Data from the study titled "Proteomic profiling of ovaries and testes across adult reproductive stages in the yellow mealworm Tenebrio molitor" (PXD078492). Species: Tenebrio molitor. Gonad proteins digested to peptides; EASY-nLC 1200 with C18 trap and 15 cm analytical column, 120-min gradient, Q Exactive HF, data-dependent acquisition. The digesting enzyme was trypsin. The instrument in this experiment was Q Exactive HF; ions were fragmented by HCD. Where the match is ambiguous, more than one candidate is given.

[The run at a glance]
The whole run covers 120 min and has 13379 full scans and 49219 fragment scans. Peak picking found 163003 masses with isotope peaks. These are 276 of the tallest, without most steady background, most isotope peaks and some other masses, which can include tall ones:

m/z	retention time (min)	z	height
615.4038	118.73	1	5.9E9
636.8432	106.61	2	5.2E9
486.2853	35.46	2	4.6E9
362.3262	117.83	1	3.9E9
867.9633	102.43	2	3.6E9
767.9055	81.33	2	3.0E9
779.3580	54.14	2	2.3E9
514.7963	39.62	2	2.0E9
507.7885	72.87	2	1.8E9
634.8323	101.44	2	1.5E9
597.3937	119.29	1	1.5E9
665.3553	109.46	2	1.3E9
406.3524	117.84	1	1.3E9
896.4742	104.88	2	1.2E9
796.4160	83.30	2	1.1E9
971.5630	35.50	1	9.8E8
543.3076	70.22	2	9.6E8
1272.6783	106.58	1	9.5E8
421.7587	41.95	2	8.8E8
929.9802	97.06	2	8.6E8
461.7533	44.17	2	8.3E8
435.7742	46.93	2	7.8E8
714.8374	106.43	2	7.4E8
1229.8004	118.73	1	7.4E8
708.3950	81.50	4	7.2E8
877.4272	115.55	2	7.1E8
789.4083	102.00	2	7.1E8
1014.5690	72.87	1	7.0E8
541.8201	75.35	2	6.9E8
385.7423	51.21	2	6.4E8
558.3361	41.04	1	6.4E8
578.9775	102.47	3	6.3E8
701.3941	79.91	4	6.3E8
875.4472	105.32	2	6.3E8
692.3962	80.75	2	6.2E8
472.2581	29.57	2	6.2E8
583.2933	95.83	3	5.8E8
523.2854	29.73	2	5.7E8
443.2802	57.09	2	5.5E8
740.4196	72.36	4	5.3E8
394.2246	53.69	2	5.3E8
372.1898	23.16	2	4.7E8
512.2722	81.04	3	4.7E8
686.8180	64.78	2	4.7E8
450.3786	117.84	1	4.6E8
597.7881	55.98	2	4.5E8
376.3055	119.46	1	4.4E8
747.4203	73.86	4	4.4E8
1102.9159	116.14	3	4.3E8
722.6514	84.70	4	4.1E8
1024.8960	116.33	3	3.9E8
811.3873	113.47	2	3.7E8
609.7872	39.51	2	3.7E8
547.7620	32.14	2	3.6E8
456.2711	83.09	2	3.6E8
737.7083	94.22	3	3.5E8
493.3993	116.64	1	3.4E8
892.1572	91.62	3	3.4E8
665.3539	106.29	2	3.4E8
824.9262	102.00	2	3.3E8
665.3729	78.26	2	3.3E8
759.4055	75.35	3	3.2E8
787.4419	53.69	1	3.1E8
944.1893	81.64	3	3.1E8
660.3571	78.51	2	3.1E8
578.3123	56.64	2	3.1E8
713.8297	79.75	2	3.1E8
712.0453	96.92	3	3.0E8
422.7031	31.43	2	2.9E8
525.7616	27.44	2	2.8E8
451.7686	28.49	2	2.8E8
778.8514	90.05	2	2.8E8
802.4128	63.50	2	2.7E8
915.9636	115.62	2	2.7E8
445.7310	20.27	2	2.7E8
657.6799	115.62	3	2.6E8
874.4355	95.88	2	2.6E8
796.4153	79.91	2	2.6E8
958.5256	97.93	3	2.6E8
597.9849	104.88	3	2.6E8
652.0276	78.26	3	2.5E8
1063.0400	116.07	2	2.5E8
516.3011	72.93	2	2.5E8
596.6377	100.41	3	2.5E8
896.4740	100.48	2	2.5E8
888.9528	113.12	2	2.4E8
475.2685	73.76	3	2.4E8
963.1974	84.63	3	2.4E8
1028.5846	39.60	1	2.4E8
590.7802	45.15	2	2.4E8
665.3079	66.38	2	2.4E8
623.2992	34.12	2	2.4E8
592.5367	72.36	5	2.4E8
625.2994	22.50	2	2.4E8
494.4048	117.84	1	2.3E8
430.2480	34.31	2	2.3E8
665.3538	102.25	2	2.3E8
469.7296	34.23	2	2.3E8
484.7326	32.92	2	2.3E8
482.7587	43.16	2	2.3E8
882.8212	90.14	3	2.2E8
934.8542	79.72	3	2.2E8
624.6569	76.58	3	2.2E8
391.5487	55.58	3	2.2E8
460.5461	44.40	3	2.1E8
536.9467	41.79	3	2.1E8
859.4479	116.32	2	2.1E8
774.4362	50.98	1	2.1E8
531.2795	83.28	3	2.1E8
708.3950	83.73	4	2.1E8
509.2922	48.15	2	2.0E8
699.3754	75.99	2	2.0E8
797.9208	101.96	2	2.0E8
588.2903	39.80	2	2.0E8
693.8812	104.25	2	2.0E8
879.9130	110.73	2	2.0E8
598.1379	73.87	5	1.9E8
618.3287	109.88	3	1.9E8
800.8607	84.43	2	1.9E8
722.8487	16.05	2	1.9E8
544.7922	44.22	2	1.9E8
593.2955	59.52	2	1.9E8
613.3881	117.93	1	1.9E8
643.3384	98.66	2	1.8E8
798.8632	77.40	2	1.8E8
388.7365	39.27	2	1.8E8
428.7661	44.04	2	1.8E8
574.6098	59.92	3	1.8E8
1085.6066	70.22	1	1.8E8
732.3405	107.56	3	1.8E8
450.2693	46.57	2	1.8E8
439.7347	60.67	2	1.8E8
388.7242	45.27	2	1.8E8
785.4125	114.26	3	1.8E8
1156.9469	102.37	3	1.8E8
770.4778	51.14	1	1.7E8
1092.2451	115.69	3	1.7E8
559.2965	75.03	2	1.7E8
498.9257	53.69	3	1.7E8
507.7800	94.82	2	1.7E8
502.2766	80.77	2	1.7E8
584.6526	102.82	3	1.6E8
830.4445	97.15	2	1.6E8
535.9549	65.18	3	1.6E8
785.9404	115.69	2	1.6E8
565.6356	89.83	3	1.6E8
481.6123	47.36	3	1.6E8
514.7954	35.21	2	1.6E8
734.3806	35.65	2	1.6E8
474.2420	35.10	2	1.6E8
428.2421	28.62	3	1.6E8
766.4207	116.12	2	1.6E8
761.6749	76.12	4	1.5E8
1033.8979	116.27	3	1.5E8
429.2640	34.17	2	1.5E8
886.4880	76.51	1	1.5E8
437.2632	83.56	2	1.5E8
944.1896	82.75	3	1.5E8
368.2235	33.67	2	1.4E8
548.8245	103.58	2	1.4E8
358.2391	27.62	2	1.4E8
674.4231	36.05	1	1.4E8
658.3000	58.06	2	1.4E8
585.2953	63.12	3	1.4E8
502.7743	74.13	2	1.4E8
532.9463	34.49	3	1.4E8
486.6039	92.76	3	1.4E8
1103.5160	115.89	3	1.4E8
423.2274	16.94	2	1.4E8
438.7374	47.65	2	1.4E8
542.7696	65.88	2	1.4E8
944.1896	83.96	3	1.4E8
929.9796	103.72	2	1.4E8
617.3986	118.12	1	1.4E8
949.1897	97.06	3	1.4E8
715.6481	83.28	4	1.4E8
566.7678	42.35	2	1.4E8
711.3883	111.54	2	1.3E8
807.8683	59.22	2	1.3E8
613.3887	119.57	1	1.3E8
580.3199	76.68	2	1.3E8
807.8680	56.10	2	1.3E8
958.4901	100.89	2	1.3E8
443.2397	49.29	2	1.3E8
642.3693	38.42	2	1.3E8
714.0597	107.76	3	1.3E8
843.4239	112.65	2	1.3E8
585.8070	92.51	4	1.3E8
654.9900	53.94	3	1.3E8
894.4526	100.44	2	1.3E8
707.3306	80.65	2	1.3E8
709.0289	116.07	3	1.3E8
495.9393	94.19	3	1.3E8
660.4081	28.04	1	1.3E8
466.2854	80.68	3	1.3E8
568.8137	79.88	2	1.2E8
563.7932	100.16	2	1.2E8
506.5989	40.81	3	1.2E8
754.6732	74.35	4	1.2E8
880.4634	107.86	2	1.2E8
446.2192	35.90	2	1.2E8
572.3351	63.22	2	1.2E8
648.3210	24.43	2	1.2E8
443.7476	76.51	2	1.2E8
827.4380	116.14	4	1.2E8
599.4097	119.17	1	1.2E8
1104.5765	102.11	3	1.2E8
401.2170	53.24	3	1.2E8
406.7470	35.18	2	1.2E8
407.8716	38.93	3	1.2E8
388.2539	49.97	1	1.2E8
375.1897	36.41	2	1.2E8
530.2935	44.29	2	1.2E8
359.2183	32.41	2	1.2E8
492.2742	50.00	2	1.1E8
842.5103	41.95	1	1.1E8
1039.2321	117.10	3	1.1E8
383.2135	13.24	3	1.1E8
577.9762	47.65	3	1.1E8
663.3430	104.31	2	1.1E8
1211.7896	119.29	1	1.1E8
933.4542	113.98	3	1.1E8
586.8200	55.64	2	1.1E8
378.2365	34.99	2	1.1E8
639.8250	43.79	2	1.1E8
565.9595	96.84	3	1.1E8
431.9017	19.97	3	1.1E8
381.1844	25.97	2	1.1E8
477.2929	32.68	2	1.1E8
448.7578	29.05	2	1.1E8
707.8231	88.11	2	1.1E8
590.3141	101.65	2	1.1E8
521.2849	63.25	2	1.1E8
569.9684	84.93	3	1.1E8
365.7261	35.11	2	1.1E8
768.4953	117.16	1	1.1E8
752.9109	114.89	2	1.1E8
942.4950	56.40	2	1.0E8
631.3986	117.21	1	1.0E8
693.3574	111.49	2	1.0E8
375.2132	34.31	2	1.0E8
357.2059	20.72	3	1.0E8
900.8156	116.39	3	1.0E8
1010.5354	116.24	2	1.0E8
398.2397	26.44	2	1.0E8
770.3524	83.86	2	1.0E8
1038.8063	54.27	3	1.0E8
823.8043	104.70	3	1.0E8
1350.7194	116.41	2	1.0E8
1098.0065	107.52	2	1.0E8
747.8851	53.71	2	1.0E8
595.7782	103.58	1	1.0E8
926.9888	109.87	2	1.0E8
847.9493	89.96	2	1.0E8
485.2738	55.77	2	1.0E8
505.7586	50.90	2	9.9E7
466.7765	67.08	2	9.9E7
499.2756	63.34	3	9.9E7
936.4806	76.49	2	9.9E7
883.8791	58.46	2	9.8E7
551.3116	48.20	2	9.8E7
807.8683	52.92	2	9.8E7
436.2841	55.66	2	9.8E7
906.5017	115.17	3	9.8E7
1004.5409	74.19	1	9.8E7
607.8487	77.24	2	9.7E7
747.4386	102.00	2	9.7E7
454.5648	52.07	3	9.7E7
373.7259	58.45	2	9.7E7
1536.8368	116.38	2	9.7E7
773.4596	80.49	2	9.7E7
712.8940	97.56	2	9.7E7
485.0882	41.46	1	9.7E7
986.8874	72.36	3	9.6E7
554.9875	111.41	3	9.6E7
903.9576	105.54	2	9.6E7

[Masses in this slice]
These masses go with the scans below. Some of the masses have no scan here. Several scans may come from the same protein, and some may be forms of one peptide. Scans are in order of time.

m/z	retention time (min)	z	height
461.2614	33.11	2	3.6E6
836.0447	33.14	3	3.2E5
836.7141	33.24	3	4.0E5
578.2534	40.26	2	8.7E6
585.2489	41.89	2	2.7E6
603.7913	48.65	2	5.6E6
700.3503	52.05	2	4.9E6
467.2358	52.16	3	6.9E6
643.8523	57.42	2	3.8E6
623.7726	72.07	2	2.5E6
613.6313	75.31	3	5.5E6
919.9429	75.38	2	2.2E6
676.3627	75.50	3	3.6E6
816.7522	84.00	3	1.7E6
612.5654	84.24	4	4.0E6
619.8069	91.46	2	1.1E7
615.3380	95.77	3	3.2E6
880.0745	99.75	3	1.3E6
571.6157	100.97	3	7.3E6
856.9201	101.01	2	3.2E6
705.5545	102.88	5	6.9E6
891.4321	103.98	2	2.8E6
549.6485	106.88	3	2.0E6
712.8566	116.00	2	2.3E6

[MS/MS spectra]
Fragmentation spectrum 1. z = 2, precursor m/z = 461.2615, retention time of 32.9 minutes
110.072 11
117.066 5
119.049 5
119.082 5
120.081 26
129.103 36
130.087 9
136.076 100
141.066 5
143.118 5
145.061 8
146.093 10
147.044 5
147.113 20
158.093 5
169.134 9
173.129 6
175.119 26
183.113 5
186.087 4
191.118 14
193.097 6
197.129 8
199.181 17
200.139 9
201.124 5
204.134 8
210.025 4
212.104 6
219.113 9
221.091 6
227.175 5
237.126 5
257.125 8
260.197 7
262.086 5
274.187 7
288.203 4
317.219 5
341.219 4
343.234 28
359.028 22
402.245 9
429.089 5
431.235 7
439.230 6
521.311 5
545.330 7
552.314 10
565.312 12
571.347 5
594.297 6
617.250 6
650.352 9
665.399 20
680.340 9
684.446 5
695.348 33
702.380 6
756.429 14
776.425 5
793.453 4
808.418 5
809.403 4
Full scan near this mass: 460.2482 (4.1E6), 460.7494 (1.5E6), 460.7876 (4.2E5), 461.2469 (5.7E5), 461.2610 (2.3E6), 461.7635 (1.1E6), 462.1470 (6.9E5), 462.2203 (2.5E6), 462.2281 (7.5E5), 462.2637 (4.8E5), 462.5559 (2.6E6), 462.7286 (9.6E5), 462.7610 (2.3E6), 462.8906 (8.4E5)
Rank 1: no reliable match

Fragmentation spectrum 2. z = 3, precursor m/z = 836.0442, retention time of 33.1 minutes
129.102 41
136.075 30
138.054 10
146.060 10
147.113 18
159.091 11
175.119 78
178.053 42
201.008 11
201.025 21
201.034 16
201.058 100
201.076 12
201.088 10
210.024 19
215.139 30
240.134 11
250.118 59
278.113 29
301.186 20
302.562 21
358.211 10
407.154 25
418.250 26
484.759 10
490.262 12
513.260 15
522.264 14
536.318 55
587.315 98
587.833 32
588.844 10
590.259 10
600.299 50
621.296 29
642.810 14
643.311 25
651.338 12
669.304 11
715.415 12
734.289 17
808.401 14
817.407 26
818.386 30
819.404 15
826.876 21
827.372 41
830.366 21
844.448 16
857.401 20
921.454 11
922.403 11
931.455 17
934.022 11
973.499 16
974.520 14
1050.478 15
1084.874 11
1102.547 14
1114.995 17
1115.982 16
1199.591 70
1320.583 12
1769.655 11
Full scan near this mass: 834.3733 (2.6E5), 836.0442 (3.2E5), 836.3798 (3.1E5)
Rank 1: NYEEEKEEQQPEEEKPSVER
Assignment confidence: 0.99
From: Tudor domain-containing protein (GEV33_003055, A0A8J6HSB3)
Annotation:
m/z 587.315: y5
m/z 175.119: y1
m/z 1199.591: y10
m/z 250.118: a2
m/z 600.299: y10^2
m/z 136.075: immonium Y
m/z 278.113: b2
m/z 407.154: b3
m/z 830.366: parent-17^3
m/z 857.401: y14^2
m/z 1114.995: y18^2
m/z 844.448: y7
m/z 973.499: y8
m/z 1050.478: y17^2
m/z 1102.547: y9
m/z 715.415: y6
m/z 490.262: y4
m/z 921.454: y15^2
m/z 358.211: y6^2

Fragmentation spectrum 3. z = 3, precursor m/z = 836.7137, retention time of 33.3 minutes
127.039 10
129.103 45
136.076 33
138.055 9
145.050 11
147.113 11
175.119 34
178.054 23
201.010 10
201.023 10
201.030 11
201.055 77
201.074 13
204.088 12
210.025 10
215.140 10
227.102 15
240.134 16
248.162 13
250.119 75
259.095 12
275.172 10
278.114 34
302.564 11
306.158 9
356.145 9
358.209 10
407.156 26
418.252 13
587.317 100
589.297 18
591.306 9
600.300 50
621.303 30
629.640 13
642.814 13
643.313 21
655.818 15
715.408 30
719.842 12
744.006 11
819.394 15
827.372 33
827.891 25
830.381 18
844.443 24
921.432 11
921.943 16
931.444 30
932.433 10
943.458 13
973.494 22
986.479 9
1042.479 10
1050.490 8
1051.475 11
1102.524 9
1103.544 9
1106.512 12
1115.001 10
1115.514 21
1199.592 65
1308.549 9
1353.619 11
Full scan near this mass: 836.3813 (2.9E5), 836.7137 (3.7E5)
Rank 1: NYEEEKEEQQPEEEKPSVER picked at isotope +2
Assignment confidence: 0.99
From: Tudor domain-containing protein (GEV33_003055, A0A8J6HSB3)
Annotation:
m/z 587.317: y5
m/z 250.119: a2
m/z 1199.592: y10
m/z 600.300: y10^2
m/z 278.114: b2
m/z 175.119: y1
m/z 136.076: immonium Y
m/z 715.408: y6
m/z 407.156: b3
m/z 844.443: y7
m/z 973.494: y8
m/z 227.102: PE internal
m/z 655.818: y11-17^2
m/z 719.842: y12-17^2
m/z 259.095: EE internal
m/z 1115.001: y18^2
m/z 358.209: y6^2
m/z 356.145: PEE internal
m/z 1050.490: y17^2

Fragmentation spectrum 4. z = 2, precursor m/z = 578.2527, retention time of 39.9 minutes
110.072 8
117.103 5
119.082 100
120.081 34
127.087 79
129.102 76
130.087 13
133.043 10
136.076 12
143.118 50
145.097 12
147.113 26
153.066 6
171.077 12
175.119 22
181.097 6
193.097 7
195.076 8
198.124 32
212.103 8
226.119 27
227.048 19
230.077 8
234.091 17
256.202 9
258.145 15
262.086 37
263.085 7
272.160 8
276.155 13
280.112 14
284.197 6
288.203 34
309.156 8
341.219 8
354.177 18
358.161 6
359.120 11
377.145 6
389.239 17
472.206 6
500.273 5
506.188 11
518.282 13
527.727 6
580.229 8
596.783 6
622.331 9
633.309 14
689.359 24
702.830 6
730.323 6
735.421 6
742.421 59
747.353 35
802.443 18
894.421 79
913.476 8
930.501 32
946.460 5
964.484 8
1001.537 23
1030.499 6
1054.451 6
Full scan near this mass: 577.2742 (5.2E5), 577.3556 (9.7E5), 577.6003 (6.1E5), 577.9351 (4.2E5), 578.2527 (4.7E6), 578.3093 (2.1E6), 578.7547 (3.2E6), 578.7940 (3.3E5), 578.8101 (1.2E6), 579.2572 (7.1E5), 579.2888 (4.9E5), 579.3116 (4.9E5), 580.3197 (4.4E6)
Rank 1: TC[Carbamidomethyl]FNDELEK
Assignment confidence: 0.99
From: Uncharacterized protein (GEV33_014268, A0A8J6LD58)
Annotation:
m/z 894.421: y7
m/z 129.102: y1-18
m/z 262.086: b2
m/z 747.353: y6
m/z 120.081: immonium F
m/z 147.113: y1
m/z 389.239: y3
m/z 234.091: a2
m/z 258.145: y2-18
m/z 633.309: y5
m/z 276.155: y2
m/z 130.087: y1-17
m/z 518.282: y4
m/z 359.120: NDE internal
m/z 506.188: FNDE internal
m/z 133.043: immonium C(cam)
m/z 377.145: FND internal
m/z 730.323: y6-17
m/z 527.727: y8^2
m/z 358.161: DEL internal
m/z 472.206: NDEL internal
m/z 1054.451: y8
m/z 500.273: y4-18

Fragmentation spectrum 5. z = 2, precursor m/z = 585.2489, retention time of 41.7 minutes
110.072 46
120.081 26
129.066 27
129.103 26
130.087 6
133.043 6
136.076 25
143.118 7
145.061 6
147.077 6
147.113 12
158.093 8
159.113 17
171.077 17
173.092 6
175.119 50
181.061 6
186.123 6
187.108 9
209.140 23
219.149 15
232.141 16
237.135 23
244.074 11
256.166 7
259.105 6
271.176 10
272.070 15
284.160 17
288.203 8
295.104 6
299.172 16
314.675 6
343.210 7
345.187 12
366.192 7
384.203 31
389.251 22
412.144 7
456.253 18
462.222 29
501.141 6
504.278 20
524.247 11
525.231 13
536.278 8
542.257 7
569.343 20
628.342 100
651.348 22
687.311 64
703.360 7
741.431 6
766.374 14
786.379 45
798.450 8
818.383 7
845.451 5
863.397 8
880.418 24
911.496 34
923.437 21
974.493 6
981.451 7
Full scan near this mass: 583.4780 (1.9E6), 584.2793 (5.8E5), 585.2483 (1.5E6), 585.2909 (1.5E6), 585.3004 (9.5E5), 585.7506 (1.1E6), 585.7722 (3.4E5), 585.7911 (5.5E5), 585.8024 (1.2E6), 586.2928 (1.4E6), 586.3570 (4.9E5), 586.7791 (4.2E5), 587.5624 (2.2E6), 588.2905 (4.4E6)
Rank 1: EC[Carbamidomethyl]NDFDTIR
Assignment confidence: 0.99
From: Uncharacterized protein (GEV33_014268, A0A8J6LD58)
Annotation:
m/z 175.119: y1
m/z 120.081: immonium F
m/z 880.418: y7
m/z 651.348: y5
m/z 389.251: y3
m/z 504.278: y4
m/z 272.070: b2-18
m/z 766.374: y6
m/z 271.176: y2-17
m/z 288.203: y2
m/z 158.093: y1-17
m/z 863.397: y7-17
m/z 501.141: b4-18
m/z 133.043: immonium C(cam)

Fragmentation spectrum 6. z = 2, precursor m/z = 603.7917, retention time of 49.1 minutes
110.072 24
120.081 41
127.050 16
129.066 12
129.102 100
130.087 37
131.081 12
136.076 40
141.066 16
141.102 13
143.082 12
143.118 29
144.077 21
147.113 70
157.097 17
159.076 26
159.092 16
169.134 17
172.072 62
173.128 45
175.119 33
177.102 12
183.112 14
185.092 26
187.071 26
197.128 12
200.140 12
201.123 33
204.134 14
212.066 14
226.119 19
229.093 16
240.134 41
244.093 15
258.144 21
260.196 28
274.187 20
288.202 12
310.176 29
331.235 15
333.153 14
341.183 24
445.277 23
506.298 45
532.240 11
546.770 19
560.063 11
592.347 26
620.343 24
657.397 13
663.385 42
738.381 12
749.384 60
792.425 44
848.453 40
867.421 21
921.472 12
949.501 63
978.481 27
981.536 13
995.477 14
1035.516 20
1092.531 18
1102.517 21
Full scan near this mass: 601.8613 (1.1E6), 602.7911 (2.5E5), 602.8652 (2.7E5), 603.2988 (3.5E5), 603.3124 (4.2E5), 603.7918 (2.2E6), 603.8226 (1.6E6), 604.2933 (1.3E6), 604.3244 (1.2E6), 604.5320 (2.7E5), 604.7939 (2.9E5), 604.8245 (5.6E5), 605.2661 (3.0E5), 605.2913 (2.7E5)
Rank 1: NGGGEEAFNALK
Assignment confidence: 0.99
From: Uncharacterized protein (GEV33_014268, A0A8J6LD58)
Annotation:
m/z 129.102: y1-18
m/z 147.113: y1
m/z 172.072: b2
m/z 792.425: y7
m/z 663.385: y6
m/z 120.081: immonium F
m/z 130.087: y1-17
m/z 260.196: y2
m/z 978.481: y9
m/z 592.347: y5
m/z 445.277: y4
m/z 144.077: a2
m/z 1035.516: y10
m/z 546.770: y11^2
m/z 1092.531: y11
m/z 229.093: b3
m/z 244.093: GGE internal
m/z 331.235: y3
m/z 212.066: b3-17
m/z 921.472: y8

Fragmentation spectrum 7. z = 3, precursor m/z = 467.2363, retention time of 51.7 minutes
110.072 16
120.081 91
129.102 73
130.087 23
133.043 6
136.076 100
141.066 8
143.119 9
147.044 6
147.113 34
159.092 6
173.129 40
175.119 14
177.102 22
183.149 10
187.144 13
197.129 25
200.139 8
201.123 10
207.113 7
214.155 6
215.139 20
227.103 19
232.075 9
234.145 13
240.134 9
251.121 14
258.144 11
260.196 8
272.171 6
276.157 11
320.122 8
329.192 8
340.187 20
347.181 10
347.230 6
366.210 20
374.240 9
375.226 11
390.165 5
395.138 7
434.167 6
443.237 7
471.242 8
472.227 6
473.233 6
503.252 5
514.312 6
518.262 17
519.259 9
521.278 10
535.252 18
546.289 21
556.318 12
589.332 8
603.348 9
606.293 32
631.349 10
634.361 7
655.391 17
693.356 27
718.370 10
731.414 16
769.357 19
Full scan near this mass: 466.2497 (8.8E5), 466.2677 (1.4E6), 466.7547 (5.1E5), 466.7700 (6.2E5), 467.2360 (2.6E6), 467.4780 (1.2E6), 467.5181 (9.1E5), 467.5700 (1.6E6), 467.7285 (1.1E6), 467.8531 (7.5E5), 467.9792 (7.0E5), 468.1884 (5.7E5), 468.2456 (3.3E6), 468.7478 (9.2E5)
Rank 1: KYPEIYAC[Carbamidomethyl]VEK
Assignment confidence: 0.99
From: Uncharacterized protein (GEV33_014268, A0A8J6LD58)
Annotation:
m/z 136.076: immonium Y
m/z 129.102: y1-18
m/z 147.113: y1
m/z 606.293: y5
m/z 130.087: y1-17
m/z 340.187: PEI internal
m/z 769.357: y6
m/z 535.252: y4
m/z 518.262: b4
m/z 251.121: b4-17^2
m/z 276.157: y2
m/z 375.226: y3
m/z 258.144: y2-18
m/z 631.349: b5
m/z 603.348: a5
m/z 395.138: YAC[Carbamidomethyl] internal
m/z 133.043: immonium C(cam)
m/z 390.165: YPE internal
m/z 503.252: YPEI internal

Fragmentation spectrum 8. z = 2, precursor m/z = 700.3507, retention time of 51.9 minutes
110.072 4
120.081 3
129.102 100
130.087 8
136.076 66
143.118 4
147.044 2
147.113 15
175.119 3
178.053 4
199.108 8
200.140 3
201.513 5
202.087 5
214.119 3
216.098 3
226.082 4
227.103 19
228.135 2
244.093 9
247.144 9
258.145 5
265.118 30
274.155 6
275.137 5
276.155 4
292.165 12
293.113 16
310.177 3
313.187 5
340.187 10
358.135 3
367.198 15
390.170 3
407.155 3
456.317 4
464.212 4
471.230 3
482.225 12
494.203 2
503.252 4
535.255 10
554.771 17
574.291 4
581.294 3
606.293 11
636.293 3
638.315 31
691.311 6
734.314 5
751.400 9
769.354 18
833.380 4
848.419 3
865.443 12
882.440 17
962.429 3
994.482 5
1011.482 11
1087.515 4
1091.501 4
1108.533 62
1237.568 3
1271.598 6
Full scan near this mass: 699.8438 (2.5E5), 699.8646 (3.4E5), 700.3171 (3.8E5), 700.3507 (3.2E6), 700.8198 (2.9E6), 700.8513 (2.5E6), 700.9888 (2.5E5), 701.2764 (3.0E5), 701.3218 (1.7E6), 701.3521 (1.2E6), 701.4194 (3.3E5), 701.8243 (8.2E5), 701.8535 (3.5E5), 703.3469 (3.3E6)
The same neutral mass as scan 7, at another charge and at about the same time. Recurring here: that scan's y1, y2, y4, y5 and y6.
Rank 1: KYPEIYAC[Carbamidomethyl]VEK
Assignment confidence: 0.99
From: Uncharacterized protein (GEV33_014268, A0A8J6LD58)
Annotation:
m/z 129.102: y1-18
m/z 136.076: immonium Y
m/z 1108.533: y9
m/z 227.103: PE internal
m/z 769.354: y6
m/z 554.771: y9^2
m/z 882.440: y7
m/z 147.113: y1
m/z 292.165: b2
m/z 865.443: b7
m/z 606.293: y5
m/z 1011.482: y8
m/z 340.187: PEI internal
m/z 535.255: y4
m/z 199.108: PE-28 internal
m/z 130.087: y1-17
m/z 274.155: b2-18
m/z 1271.598: y10
m/z 258.145: y2-18
m/z 734.314: PEIYAC[Carbamidomethyl] internal
m/z 275.137: b2-17
m/z 276.155: y2
m/z 574.291: PEIYA internal
m/z 503.252: YPEI internal
m/z 1091.501: y9-17
m/z 848.419: b7-17
Probably co-isolated: YENENIGVDGYK (2+), giving b2 293.113, y2 310.177, y3 367.198, b3 407.155, y4 482.225, y5 581.294, y6 638.315, y7 751.400, y9 994.482, y11 1237.568

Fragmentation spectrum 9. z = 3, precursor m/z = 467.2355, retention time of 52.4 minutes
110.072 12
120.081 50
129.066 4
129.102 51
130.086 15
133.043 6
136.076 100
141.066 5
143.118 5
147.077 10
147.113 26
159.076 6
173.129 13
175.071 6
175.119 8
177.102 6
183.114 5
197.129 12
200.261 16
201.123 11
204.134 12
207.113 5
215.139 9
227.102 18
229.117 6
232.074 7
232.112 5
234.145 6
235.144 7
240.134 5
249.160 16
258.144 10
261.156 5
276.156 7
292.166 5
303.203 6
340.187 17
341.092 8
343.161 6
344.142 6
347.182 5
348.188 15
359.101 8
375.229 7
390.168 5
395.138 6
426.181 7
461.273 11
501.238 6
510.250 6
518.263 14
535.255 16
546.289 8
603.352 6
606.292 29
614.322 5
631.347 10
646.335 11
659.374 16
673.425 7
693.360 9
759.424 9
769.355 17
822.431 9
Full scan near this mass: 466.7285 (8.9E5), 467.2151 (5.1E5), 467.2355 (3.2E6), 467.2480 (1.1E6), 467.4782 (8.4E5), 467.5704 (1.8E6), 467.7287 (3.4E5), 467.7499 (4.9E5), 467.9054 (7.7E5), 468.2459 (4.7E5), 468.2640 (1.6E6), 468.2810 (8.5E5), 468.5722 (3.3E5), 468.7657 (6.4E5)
The same neutral mass as scan 8, in a different charge state. Shared peaks include that scan's b2, y1, y2, y4, y5 and y6.
Rank 1: KYPEIYAC[Carbamidomethyl]VEK
Assignment confidence: 0.99
From: Uncharacterized protein (GEV33_014268, A0A8J6LD58)
Annotation:
m/z 136.076: immonium Y
m/z 129.102: y1-18
m/z 606.292: y5
m/z 147.113: y1
m/z 769.355: y6
m/z 340.187: PEI internal
m/z 535.255: y4
m/z 130.086: y1-17
m/z 518.263: b4
m/z 631.347: b5
m/z 258.144: y2-18
m/z 375.229: y3
m/z 276.156: y2
m/z 395.138: YAC[Carbamidomethyl] internal
m/z 603.352: a5
m/z 501.238: b4-17
m/z 133.043: immonium C(cam)
m/z 292.166: b2
m/z 614.322: b5-17
m/z 390.168: YPE internal

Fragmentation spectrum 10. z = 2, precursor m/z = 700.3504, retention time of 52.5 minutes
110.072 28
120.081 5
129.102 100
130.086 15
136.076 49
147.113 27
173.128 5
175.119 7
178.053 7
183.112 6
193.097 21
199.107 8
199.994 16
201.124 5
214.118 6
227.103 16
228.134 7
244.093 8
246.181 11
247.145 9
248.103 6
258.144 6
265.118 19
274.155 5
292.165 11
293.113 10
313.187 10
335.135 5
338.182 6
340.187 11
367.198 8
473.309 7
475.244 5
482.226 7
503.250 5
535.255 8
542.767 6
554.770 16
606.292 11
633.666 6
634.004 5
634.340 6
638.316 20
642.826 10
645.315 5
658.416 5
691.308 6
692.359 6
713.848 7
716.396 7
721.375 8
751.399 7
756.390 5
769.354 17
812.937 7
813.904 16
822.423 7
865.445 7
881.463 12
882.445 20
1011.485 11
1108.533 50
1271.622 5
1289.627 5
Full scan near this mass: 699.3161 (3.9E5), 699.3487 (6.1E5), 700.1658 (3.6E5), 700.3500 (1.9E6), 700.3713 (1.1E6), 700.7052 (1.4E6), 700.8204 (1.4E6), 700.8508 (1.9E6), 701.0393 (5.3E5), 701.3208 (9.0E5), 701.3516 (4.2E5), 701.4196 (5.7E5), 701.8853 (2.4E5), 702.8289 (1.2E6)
The same precursor as scan 8. Recurring here: scan 8's y1, y4, y5, y6, y7, y8, y9 and y9^2.
Rank 1: KYPEIYAC[Carbamidomethyl]VEK
Assignment confidence: 0.99
From: Uncharacterized protein (GEV33_014268, A0A8J6LD58)
Annotation:
m/z 129.102: y1-18
m/z 1108.533: y9
m/z 136.076: immonium Y
m/z 147.113: y1
m/z 882.445: y7
m/z 769.354: y6
m/z 554.770: y9^2
m/z 130.086: y1-17
m/z 292.165: b2
m/z 1011.485: y8
m/z 606.292: y5
m/z 340.187: PEI internal
m/z 535.255: y4
m/z 865.445: b7
m/z 258.144: y2-18
m/z 274.155: b2-18
m/z 503.250: YPEI internal
Probably co-isolated: VTHHVRPQDVDVGADLNVK (3+), giving b2 201.124, y2 246.181, b3 338.182, y4 473.309, b4 475.244, y7 716.396

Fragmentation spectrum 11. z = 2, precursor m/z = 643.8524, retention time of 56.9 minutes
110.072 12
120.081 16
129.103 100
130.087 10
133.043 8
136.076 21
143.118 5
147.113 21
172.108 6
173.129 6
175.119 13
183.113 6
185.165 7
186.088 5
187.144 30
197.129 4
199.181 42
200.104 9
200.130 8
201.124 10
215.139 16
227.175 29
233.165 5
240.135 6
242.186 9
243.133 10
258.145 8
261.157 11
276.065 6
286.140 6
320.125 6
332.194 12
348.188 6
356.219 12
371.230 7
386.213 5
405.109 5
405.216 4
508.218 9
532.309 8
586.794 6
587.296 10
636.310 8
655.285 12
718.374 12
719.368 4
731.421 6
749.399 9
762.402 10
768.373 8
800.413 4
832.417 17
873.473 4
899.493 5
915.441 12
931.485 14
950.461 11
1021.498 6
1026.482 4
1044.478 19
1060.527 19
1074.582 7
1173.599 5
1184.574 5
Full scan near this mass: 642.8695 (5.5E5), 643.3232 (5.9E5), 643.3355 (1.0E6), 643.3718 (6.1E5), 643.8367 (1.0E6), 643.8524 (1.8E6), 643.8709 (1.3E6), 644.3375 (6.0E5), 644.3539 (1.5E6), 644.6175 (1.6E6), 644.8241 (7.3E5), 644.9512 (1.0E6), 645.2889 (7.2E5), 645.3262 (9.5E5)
Rank 1: ILEVNGESIANK
Assignment confidence: 0.99
From: Isoleucine--tRNA ligase, cytoplasmic (GEV33_000137, A0A8J6LKU0)
Annotation:
m/z 129.103: y1-18
m/z 199.181: a2
m/z 227.175: b2
m/z 147.113: y1
m/z 1060.527: y10
m/z 832.417: y8
m/z 931.485: y9
m/z 356.219: b3
m/z 332.194: y3
m/z 718.374: y7
m/z 261.157: y2
m/z 130.087: y1-17
m/z 532.309: y5
Probably co-isolated: LKEFLFC[Carbamidomethyl]SNK (2+), giving b2 242.186, y3 348.188, b3 371.230, y4 508.218, y5 655.285, y6 768.373, y7 915.441, y8 1044.478

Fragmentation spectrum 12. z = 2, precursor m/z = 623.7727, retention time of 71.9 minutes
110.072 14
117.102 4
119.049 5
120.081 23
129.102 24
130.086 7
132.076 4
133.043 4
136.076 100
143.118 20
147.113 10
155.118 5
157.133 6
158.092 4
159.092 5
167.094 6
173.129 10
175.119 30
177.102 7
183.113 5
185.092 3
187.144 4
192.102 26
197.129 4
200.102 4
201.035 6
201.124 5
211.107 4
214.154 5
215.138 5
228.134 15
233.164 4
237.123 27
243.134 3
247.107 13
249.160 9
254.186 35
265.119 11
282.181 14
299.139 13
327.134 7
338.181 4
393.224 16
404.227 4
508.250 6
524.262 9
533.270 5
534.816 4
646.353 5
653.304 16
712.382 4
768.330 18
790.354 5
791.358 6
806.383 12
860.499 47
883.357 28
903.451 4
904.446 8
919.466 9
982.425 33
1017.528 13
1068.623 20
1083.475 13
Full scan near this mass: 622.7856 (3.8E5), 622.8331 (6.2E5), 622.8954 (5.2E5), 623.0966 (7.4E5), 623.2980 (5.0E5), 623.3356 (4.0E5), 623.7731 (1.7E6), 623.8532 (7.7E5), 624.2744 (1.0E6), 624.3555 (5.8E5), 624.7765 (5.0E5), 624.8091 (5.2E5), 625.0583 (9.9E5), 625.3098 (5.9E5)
Rank 1: YTVDDEWYR
Assignment confidence: 0.99
From: Tudor domain-containing protein (GEV33_003055, A0A8J6HSB3)
Annotation:
m/z 136.076: immonium Y
m/z 982.425: y7
m/z 175.119: y1
m/z 883.357: y6
m/z 237.123: a2
m/z 768.330: y5
m/z 653.304: y4
m/z 247.107: b2-18
m/z 1083.475: y8
m/z 265.119: b2
m/z 524.262: y3
m/z 159.092: immonium W
m/z 338.181: y2
m/z 158.092: y1-17

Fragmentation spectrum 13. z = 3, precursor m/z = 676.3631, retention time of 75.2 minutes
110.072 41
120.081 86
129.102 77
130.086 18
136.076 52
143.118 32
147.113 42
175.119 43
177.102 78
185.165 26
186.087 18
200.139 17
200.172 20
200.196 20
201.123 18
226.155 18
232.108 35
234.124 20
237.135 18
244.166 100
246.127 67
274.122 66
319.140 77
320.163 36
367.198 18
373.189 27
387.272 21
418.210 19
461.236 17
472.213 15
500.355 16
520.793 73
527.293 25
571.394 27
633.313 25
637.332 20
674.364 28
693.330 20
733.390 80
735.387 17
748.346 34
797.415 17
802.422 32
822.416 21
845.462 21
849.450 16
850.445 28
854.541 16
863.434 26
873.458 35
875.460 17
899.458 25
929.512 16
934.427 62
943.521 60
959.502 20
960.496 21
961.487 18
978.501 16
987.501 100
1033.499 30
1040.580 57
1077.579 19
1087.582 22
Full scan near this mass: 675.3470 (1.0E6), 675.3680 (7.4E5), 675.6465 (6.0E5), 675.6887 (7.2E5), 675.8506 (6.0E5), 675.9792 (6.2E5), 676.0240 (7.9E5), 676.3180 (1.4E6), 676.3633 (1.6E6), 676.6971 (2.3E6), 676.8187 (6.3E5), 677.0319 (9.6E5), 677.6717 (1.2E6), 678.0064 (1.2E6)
Rank 1: LRQEFQANPPLPGAYTPK
Assignment confidence: 0.99
From: Tudor domain-containing protein (GEV33_003055, A0A8J6HSB3)
Annotation:
m/z 987.501: b8
m/z 244.166: y2
m/z 120.081: immonium F
m/z 733.390: y7
m/z 129.102: y1-18
m/z 520.793: y10^2
m/z 246.127: y4-17^2
m/z 943.521: y9
m/z 1040.580: y10
m/z 136.076: immonium Y
m/z 147.113: y1
m/z 873.458: b7
m/z 802.422: b6
m/z 674.364: b5
m/z 527.293: b4
m/z 845.462: a7
m/z 959.502: a8
m/z 226.155: y2-18
m/z 367.198: y7^2
m/z 130.086: y1-17

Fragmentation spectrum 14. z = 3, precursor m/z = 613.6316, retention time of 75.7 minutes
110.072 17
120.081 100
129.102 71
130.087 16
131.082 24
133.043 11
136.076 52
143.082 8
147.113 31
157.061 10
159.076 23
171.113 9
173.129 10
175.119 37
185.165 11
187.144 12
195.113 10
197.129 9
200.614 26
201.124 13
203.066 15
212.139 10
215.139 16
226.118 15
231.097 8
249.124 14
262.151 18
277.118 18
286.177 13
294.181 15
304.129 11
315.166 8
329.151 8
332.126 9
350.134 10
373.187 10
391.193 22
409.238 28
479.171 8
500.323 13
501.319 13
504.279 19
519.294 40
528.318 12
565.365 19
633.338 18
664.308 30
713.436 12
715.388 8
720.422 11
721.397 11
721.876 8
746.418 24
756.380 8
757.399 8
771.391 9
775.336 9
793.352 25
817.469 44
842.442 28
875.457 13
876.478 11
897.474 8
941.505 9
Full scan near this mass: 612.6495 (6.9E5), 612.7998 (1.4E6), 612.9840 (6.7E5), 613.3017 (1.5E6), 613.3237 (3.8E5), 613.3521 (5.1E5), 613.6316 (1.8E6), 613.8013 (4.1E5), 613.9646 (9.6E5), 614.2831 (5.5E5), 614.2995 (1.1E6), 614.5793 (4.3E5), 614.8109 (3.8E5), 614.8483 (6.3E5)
Rank 1: [Carbamidomethyl]-IAMFIAEGGVEC[Carbamidomethyl]LESR
Assignment confidence: 0.85
Also possible: anything else [0.15]
From: Uncharacterized protein (GEV33_014268, A0A8J6LD58)
Annotation:
m/z 120.081: immonium F
m/z 175.119: y1
m/z 664.308: y5
m/z 793.352: y6
m/z 391.193: y3
m/z 504.279: y4
m/z 262.151: y2
m/z 633.338: b5
m/z 133.043: immonium C(cam)
m/z 373.187: b3
m/z 775.336: y6-18
m/z 171.113: b1

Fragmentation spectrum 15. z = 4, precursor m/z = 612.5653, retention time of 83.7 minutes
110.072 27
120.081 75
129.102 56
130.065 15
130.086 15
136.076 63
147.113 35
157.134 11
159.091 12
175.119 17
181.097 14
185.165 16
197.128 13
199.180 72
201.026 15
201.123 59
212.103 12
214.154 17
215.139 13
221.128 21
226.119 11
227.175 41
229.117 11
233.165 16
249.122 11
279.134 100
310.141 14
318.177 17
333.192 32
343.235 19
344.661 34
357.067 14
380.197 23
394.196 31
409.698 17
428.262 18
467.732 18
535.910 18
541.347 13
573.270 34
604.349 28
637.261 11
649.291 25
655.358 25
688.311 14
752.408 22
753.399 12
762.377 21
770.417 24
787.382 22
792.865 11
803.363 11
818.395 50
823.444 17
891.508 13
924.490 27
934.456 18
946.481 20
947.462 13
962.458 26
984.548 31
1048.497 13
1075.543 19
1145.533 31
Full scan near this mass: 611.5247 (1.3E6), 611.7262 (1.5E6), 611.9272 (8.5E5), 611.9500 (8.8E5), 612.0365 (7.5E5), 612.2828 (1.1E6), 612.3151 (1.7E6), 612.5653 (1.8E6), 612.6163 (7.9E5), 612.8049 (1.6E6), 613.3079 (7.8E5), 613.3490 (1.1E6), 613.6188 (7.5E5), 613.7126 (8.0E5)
Rank 1: LLVVDPHEDGIIPTEPDDKSEK picked at isotope +1
Assignment confidence: 0.90
From: Isoleucine--tRNA ligase, cytoplasmic (GEV33_000137, A0A8J6LKU0)
Annotation:
m/z 199.180: a2
m/z 129.102: y1-18
m/z 818.395: y7
m/z 227.175: b2
m/z 147.113: y1
m/z 573.270: y10^2
m/z 1145.533: y10
m/z 110.072: immonium H
m/z 649.291: PHEDGI internal
m/z 1075.543: b10
m/z 409.698: y7^2
m/z 130.086: y1-17

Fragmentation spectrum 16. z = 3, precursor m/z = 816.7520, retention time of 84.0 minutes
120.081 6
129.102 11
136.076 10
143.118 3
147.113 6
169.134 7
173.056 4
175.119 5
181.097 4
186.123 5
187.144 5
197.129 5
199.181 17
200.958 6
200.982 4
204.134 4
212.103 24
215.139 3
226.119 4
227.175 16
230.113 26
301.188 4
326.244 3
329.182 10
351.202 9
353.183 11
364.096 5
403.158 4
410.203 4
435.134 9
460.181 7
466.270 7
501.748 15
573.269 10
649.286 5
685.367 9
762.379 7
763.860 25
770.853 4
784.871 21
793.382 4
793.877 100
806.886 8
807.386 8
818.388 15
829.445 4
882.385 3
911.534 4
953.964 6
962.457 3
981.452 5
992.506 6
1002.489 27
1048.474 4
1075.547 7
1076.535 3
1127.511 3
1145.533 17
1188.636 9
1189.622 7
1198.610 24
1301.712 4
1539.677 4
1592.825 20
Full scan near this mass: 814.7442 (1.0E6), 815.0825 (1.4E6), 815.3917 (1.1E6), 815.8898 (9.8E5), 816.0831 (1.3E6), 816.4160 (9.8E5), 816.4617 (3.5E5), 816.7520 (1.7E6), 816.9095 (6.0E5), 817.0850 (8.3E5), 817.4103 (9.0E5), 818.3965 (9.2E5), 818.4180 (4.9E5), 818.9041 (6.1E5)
Rank 1: LLVVDPHEDGIIPTEPDDKSEK picked at isotope +2
Assignment confidence: 0.90
From: Isoleucine--tRNA ligase, cytoplasmic (GEV33_000137, A0A8J6LKU0)
Annotation:
m/z 763.860: y14-17^2
m/z 199.181: a2
m/z 1145.533: y10
m/z 227.175: b2
m/z 818.388: y7
m/z 129.102: y1-18
m/z 573.269: y10^2
m/z 1188.636: b11
m/z 1075.547: b10
m/z 147.113: y1
m/z 953.964: y17^2
m/z 1301.712: b12
m/z 1048.474: y9
m/z 326.244: b3
m/z 1127.511: y10-18

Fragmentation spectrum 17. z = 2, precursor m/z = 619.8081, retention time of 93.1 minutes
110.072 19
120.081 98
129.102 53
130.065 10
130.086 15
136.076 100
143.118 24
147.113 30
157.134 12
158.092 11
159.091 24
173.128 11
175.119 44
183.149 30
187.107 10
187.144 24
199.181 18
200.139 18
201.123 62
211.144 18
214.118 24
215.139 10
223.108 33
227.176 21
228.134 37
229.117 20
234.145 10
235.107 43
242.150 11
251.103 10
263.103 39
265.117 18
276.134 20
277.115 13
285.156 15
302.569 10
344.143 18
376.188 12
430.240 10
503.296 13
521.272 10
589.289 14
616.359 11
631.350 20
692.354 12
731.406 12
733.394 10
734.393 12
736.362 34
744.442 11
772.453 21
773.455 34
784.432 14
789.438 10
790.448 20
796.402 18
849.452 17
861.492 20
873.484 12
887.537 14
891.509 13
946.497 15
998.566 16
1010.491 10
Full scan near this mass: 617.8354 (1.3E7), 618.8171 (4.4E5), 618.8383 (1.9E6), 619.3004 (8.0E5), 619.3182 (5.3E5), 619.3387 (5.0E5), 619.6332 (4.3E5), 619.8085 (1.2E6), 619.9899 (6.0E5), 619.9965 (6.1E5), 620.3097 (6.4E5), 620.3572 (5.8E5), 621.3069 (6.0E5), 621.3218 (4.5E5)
Rank 1: DIDVFQTC[Carbamidomethyl]LK
Assignment confidence: 0.99
From: Isoleucine--tRNA ligase, cytoplasmic (GEV33_000137, A0A8J6LKU0)
Annotation:
m/z 120.081: immonium F
m/z 201.123: a2
m/z 129.102: y1-18
m/z 147.113: y1
m/z 229.117: b2
m/z 796.402: y6
m/z 344.143: b3
m/z 130.086: y1-17
m/z 521.272: y4
m/z 1010.491: y8

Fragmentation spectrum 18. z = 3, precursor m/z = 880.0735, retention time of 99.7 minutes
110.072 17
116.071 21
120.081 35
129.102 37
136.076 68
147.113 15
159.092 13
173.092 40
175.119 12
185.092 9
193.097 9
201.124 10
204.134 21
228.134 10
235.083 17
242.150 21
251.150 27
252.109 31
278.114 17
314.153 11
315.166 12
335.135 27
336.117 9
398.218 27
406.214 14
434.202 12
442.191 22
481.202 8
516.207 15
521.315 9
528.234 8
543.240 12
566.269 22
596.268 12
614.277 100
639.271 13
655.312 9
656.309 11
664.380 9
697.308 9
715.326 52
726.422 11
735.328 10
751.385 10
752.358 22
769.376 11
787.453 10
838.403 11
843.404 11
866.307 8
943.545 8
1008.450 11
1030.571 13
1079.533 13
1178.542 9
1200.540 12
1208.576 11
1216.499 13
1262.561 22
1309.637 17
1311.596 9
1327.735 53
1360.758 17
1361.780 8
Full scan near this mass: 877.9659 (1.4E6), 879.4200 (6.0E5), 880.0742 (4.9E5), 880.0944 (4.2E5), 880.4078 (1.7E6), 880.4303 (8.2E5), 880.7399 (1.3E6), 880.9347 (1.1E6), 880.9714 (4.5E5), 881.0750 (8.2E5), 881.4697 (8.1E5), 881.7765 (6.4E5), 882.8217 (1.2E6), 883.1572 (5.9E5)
Rank 1: NHSNIWEYGDITEDDAKEFGLGK
Assignment confidence: 0.99
From: Tudor domain-containing protein (GEV33_003055, A0A8J6HSB3)
Annotation:
m/z 136.076: immonium Y
m/z 129.102: y1-18
m/z 120.081: immonium F
m/z 252.109: b2
m/z 1262.561: y22^2
m/z 752.358: b6
m/z 566.269: b5
m/z 204.134: y2
m/z 235.083: b2-17
m/z 110.072: immonium H
m/z 1309.637: y12
m/z 147.113: y1
m/z 1079.533: y10
m/z 1216.499: b10
m/z 159.092: immonium W
m/z 315.166: SNI internal
m/z 596.268: y11-17^2
m/z 769.376: y14^2
m/z 1208.576: y11
m/z 228.134: GLG internal
m/z 735.328: b6-17
m/z 655.312: y12^2
m/z 336.117: YGD internal
m/z 1311.596: b11-18
m/z 521.315: y5

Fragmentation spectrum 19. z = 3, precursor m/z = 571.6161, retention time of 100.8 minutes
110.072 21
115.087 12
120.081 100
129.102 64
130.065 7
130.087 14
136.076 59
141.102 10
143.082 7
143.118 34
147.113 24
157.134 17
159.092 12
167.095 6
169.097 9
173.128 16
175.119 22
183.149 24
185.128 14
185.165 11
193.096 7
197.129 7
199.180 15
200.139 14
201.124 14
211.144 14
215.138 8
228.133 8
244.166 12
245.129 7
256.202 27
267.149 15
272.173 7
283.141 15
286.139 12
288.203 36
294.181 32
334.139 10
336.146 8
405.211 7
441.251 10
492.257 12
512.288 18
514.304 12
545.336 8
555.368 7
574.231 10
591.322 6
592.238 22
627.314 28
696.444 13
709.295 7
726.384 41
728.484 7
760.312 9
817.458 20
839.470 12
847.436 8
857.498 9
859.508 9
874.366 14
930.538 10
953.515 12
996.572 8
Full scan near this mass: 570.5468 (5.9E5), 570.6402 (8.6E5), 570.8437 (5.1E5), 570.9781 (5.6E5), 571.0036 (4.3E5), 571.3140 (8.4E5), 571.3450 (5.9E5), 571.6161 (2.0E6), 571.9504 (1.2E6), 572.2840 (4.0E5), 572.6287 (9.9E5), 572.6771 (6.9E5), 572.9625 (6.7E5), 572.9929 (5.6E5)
Rank 1: C[Carbamidomethyl]KDSTPANIVDAFFK
Assignment confidence: 0.99
From: Uncharacterized protein (GEV33_014268, A0A8J6LD58)
Annotation:
m/z 120.081: immonium F
m/z 129.102: y1-18
m/z 726.384: y6
m/z 294.181: y2
m/z 627.314: y5
m/z 147.113: y1
m/z 592.238: b5
m/z 512.288: y4
m/z 283.141: PAN internal
m/z 130.087: y1-17
m/z 874.366: b8
m/z 286.139: STP internal
m/z 839.470: y7
m/z 953.515: y8
m/z 574.231: b5-18
m/z 441.251: y3
m/z 334.139: DAF internal
m/z 336.146: b6-18^2

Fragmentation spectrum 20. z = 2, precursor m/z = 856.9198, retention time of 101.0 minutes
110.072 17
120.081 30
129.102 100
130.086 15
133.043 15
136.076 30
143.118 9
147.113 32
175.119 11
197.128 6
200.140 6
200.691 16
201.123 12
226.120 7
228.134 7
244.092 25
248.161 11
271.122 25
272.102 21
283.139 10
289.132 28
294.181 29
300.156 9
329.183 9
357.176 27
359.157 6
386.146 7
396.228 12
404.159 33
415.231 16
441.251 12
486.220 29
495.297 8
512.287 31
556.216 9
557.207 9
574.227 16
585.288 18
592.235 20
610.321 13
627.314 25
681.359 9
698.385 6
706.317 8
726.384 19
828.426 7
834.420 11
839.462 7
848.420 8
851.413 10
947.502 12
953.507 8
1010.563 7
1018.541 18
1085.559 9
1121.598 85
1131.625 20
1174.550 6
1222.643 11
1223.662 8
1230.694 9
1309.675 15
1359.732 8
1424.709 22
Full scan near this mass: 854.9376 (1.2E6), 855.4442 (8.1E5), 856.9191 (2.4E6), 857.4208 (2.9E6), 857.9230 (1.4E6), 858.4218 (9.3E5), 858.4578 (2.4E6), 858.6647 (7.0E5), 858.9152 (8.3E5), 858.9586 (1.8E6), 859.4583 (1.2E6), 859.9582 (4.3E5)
Same neutral mass as scan 19, at another charge and at about the same time. The peaks in common include scan 19's y1, y2, y3, y4, y5, y6, y7 and y8.
Rank 1: C[Carbamidomethyl]KDSTPANIVDAFFK
Assignment confidence: 0.99
From: Uncharacterized protein (GEV33_014268, A0A8J6LD58)
Annotation:
m/z 129.102: y1-18
m/z 1121.598: y10
m/z 404.159: b3
m/z 147.113: y1
m/z 512.287: y4
m/z 120.081: immonium F
m/z 294.181: y2
m/z 289.132: b2
m/z 357.176: STPA internal
m/z 271.122: b2-18
m/z 627.314: y5
m/z 1424.709: y13
m/z 272.102: b2-17
m/z 592.235: b5
m/z 726.384: y6
m/z 574.227: b5-18
m/z 133.043: a1
m/z 130.086: y1-17
m/z 1309.675: y12
m/z 610.321: PANIVD internal
m/z 441.251: y3
m/z 1222.643: y11
m/z 283.139: PAN internal
m/z 953.507: y8
m/z 386.146: b3-18
m/z 839.462: y7
m/z 228.134: NI internal
m/z 200.140: NI-28 internal

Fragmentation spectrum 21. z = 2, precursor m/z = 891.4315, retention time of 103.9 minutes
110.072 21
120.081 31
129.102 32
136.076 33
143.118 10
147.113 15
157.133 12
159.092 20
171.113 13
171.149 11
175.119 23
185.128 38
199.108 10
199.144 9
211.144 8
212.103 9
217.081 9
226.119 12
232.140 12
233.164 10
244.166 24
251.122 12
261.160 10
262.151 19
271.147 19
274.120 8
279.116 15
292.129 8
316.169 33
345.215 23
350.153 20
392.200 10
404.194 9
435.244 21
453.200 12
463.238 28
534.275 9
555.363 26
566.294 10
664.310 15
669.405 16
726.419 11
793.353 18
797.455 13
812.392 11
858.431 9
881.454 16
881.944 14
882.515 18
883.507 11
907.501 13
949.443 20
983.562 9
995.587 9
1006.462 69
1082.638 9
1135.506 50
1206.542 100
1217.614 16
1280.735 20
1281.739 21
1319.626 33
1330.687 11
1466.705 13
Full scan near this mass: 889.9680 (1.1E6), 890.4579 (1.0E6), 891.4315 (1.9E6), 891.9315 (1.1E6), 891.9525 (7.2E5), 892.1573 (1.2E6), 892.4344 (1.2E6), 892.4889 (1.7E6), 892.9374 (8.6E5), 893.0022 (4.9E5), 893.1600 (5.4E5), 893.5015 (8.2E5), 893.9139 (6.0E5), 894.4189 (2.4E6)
Compared with scan 14, the neutral mass is about 57.02 Da lighter. The peaks in common include that scan's y1, y2, y5 and y6. Shifted by that mass: that scan's b3 to 316.169.
Rank 1: IAMFIAEGGVEC[Carbamidomethyl]LESR
Assignment confidence: 0.99
From: Uncharacterized protein (GEV33_014268, A0A8J6LD58)
Annotation:
m/z 1206.542: y11
m/z 1006.462: y9
m/z 1135.506: y10
m/z 185.128: b2
m/z 1319.626: y12
m/z 316.169: b3
m/z 120.081: immonium F
m/z 463.238: b4
m/z 175.119: y1
m/z 435.244: a4
m/z 350.153: AMF internal
m/z 949.443: y8
m/z 262.151: y2
m/z 793.353: y6
m/z 279.116: MF internal
m/z 664.310: y5
m/z 1466.705: y13
m/z 157.133: a2
m/z 251.122: MF-28 internal
m/z 261.160: FI internal
m/z 233.164: FI-28 internal
m/z 392.200: MFI internal
m/z 217.081: ES internal
m/z 274.120: C[Carbamidomethyl]L internal
Probably co-isolated: VVISRPTGPSGQGNLDISVAGPNIPTK (3+), giving y1 147.113, b2 199.144, y3 345.215, b5 555.363, y7 726.419, y8 797.455

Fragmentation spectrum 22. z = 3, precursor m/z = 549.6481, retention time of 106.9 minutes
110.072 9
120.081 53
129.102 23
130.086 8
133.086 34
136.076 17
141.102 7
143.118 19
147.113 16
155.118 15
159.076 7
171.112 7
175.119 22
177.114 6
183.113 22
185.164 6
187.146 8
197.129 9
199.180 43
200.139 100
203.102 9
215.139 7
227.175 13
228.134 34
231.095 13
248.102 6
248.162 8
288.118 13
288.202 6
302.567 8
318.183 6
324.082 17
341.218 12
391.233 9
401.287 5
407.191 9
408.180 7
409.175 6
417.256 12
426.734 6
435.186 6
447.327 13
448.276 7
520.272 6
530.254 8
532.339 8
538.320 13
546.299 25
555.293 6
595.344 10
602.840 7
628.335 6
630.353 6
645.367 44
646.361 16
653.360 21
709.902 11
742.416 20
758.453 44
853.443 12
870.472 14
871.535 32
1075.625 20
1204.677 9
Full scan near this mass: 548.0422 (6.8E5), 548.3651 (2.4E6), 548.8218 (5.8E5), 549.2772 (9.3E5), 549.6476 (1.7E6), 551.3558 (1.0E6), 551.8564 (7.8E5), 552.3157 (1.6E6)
Rank 1: NLITEGFLLVENRK picked at isotope +1
Assignment confidence: 0.99
From: Tudor domain-containing protein (GEV33_003055, A0A8J6HSB3)
Annotation:
m/z 200.139: a2
m/z 120.081: immonium F
m/z 645.367: y5
m/z 758.453: y6
m/z 199.180: LI-28 internal
m/z 228.134: b2
m/z 871.535: y7
m/z 546.299: y4
m/z 129.102: y1-18
m/z 653.360: y11^2
m/z 1075.625: y9
m/z 147.113: y1
m/z 870.472: b8-18
m/z 538.320: y9^2
m/z 227.175: LI internal
m/z 288.118: TEG internal
m/z 341.218: b3
m/z 417.256: y3
m/z 709.902: y12^2
m/z 197.129: IT-18 internal
m/z 1204.677: y10
m/z 187.146: IT-28 internal
m/z 130.086: y1-17
m/z 602.840: y10^2
m/z 215.139: IT internal
m/z 318.183: GFL internal
m/z 435.186: TEGF internal
m/z 628.335: b6

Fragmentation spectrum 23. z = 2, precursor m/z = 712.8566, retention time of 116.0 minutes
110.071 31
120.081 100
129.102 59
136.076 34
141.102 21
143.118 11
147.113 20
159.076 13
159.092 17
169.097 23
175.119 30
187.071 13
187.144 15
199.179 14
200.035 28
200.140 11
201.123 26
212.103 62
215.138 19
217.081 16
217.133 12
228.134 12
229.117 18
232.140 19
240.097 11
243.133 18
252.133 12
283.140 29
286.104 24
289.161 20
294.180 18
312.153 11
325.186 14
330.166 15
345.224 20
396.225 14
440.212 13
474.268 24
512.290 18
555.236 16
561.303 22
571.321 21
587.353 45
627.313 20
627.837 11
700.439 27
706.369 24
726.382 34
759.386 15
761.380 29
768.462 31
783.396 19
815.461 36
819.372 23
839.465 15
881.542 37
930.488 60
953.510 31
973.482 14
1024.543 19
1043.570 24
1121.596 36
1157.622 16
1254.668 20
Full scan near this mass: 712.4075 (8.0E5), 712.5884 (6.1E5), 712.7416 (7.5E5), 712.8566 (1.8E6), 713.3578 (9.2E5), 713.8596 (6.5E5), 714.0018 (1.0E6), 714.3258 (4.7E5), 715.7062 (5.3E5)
Compared with scan 20, the neutral mass is about 288.13 Da lighter. Shared peaks include that scan's y1, y2, y4, y5, y6, y7, y8 and y10.
Rank 1: DSTPANIVDAFFK
Assignment confidence: 0.99
From: Uncharacterized protein (GEV33_014268, A0A8J6LD58)
Annotation:
m/z 120.081: immonium F
m/z 129.102: y1-18
m/z 1121.596: y10
m/z 726.382: y6
m/z 953.510: y8
m/z 283.140: PAN internal
m/z 286.104: b3-18
m/z 561.303: y10^2
m/z 627.313: y5
m/z 147.113: y1
m/z 1024.543: y9
m/z 512.290: y4
m/z 294.180: y2
m/z 839.465: y7
m/z 396.225: PANI internal

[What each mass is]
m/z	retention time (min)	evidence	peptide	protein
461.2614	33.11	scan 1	no label	-
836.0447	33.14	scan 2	NYEEEKEEQQPEEEKPSVER	Tudor domain-containing protein (A0A8J6HSB3)
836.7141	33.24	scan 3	NYEEEKEEQQPEEEKPSVER picked at isotope +2	Tudor domain-containing protein (A0A8J6HSB3)
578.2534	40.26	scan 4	TC[Carbamidomethyl]FNDELEK	Uncharacterized protein (A0A8J6LD58)
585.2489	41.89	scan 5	EC[Carbamidomethyl]NDFDTIR	Uncharacterized protein (A0A8J6LD58)
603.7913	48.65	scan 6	NGGGEEAFNALK	Uncharacterized protein (A0A8J6LD58)
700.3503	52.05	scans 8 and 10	KYPEIYAC[Carbamidomethyl]VEK	Uncharacterized protein (A0A8J6LD58)
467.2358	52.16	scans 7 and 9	KYPEIYAC[Carbamidomethyl]VEK	Uncharacterized protein (A0A8J6LD58)
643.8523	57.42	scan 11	ILEVNGESIANK	Isoleucine--tRNA ligase, cytoplasmic (A0A8J6LKU0)
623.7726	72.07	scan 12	YTVDDEWYR	Tudor domain-containing protein (A0A8J6HSB3)
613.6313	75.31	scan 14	[Carbamidomethyl]-IAMFIAEGGVEC[Carbamidomethyl]LESR	Uncharacterized protein (A0A8J6LD58)
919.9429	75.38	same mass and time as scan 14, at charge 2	[Carbamidomethyl]-IAMFIAEGGVEC[Carbamidomethyl]LESR	Uncharacterized protein (A0A8J6LD58)
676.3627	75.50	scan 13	LRQEFQANPPLPGAYTPK	Tudor domain-containing protein (A0A8J6HSB3)
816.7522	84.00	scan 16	LLVVDPHEDGIIPTEPDDKSEK picked at isotope +2	Isoleucine--tRNA ligase, cytoplasmic (A0A8J6LKU0)
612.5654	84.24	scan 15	LLVVDPHEDGIIPTEPDDKSEK picked at isotope +1	Isoleucine--tRNA ligase, cytoplasmic (A0A8J6LKU0)
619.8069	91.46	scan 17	DIDVFQTC[Carbamidomethyl]LK	Isoleucine--tRNA ligase, cytoplasmic (A0A8J6LKU0)
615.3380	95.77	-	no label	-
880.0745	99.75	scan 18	NHSNIWEYGDITEDDAKEFGLGK	Tudor domain-containing protein (A0A8J6HSB3)
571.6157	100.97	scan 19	C[Carbamidomethyl]KDSTPANIVDAFFK	Uncharacterized protein (A0A8J6LD58)
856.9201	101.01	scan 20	C[Carbamidomethyl]KDSTPANIVDAFFK	Uncharacterized protein (A0A8J6LD58)
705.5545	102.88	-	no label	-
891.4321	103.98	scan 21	IAMFIAEGGVEC[Carbamidomethyl]LESR	Uncharacterized protein (A0A8J6LD58)
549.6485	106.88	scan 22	NLITEGFLLVENRK picked at isotope +1	Tudor domain-containing protein (A0A8J6HSB3)
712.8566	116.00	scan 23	DSTPANIVDAFFK	Uncharacterized protein (A0A8J6LD58)

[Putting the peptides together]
- Scans 2, 3, 12, 13, 18 and 22: 5 peptides of Tudor domain-containing protein (GEV33_003055, A0A8J6HSB3). These scans cover residues 4-23, 59-76, 85-93, 199-212 and 233-255 of its 255 residues.
- Scans 4, 5, 6, 7, 8, 9, 10, 14, 19, 20, 21 and 23: 7 peptides of Uncharacterized protein (GEV33_014268, A0A8J6LD58). These scans cover residues 63-74, 116-126, 165-180 and 214-246 of its 731 residues.
- Scans 11, 15, 16 and 17: 3 peptides of Isoleucine--tRNA ligase, cytoplasmic (GEV33_000137, A0A8J6LKU0). These scans cover residues 487-498, 516-537 and 1035-1044 of its 2218 residues.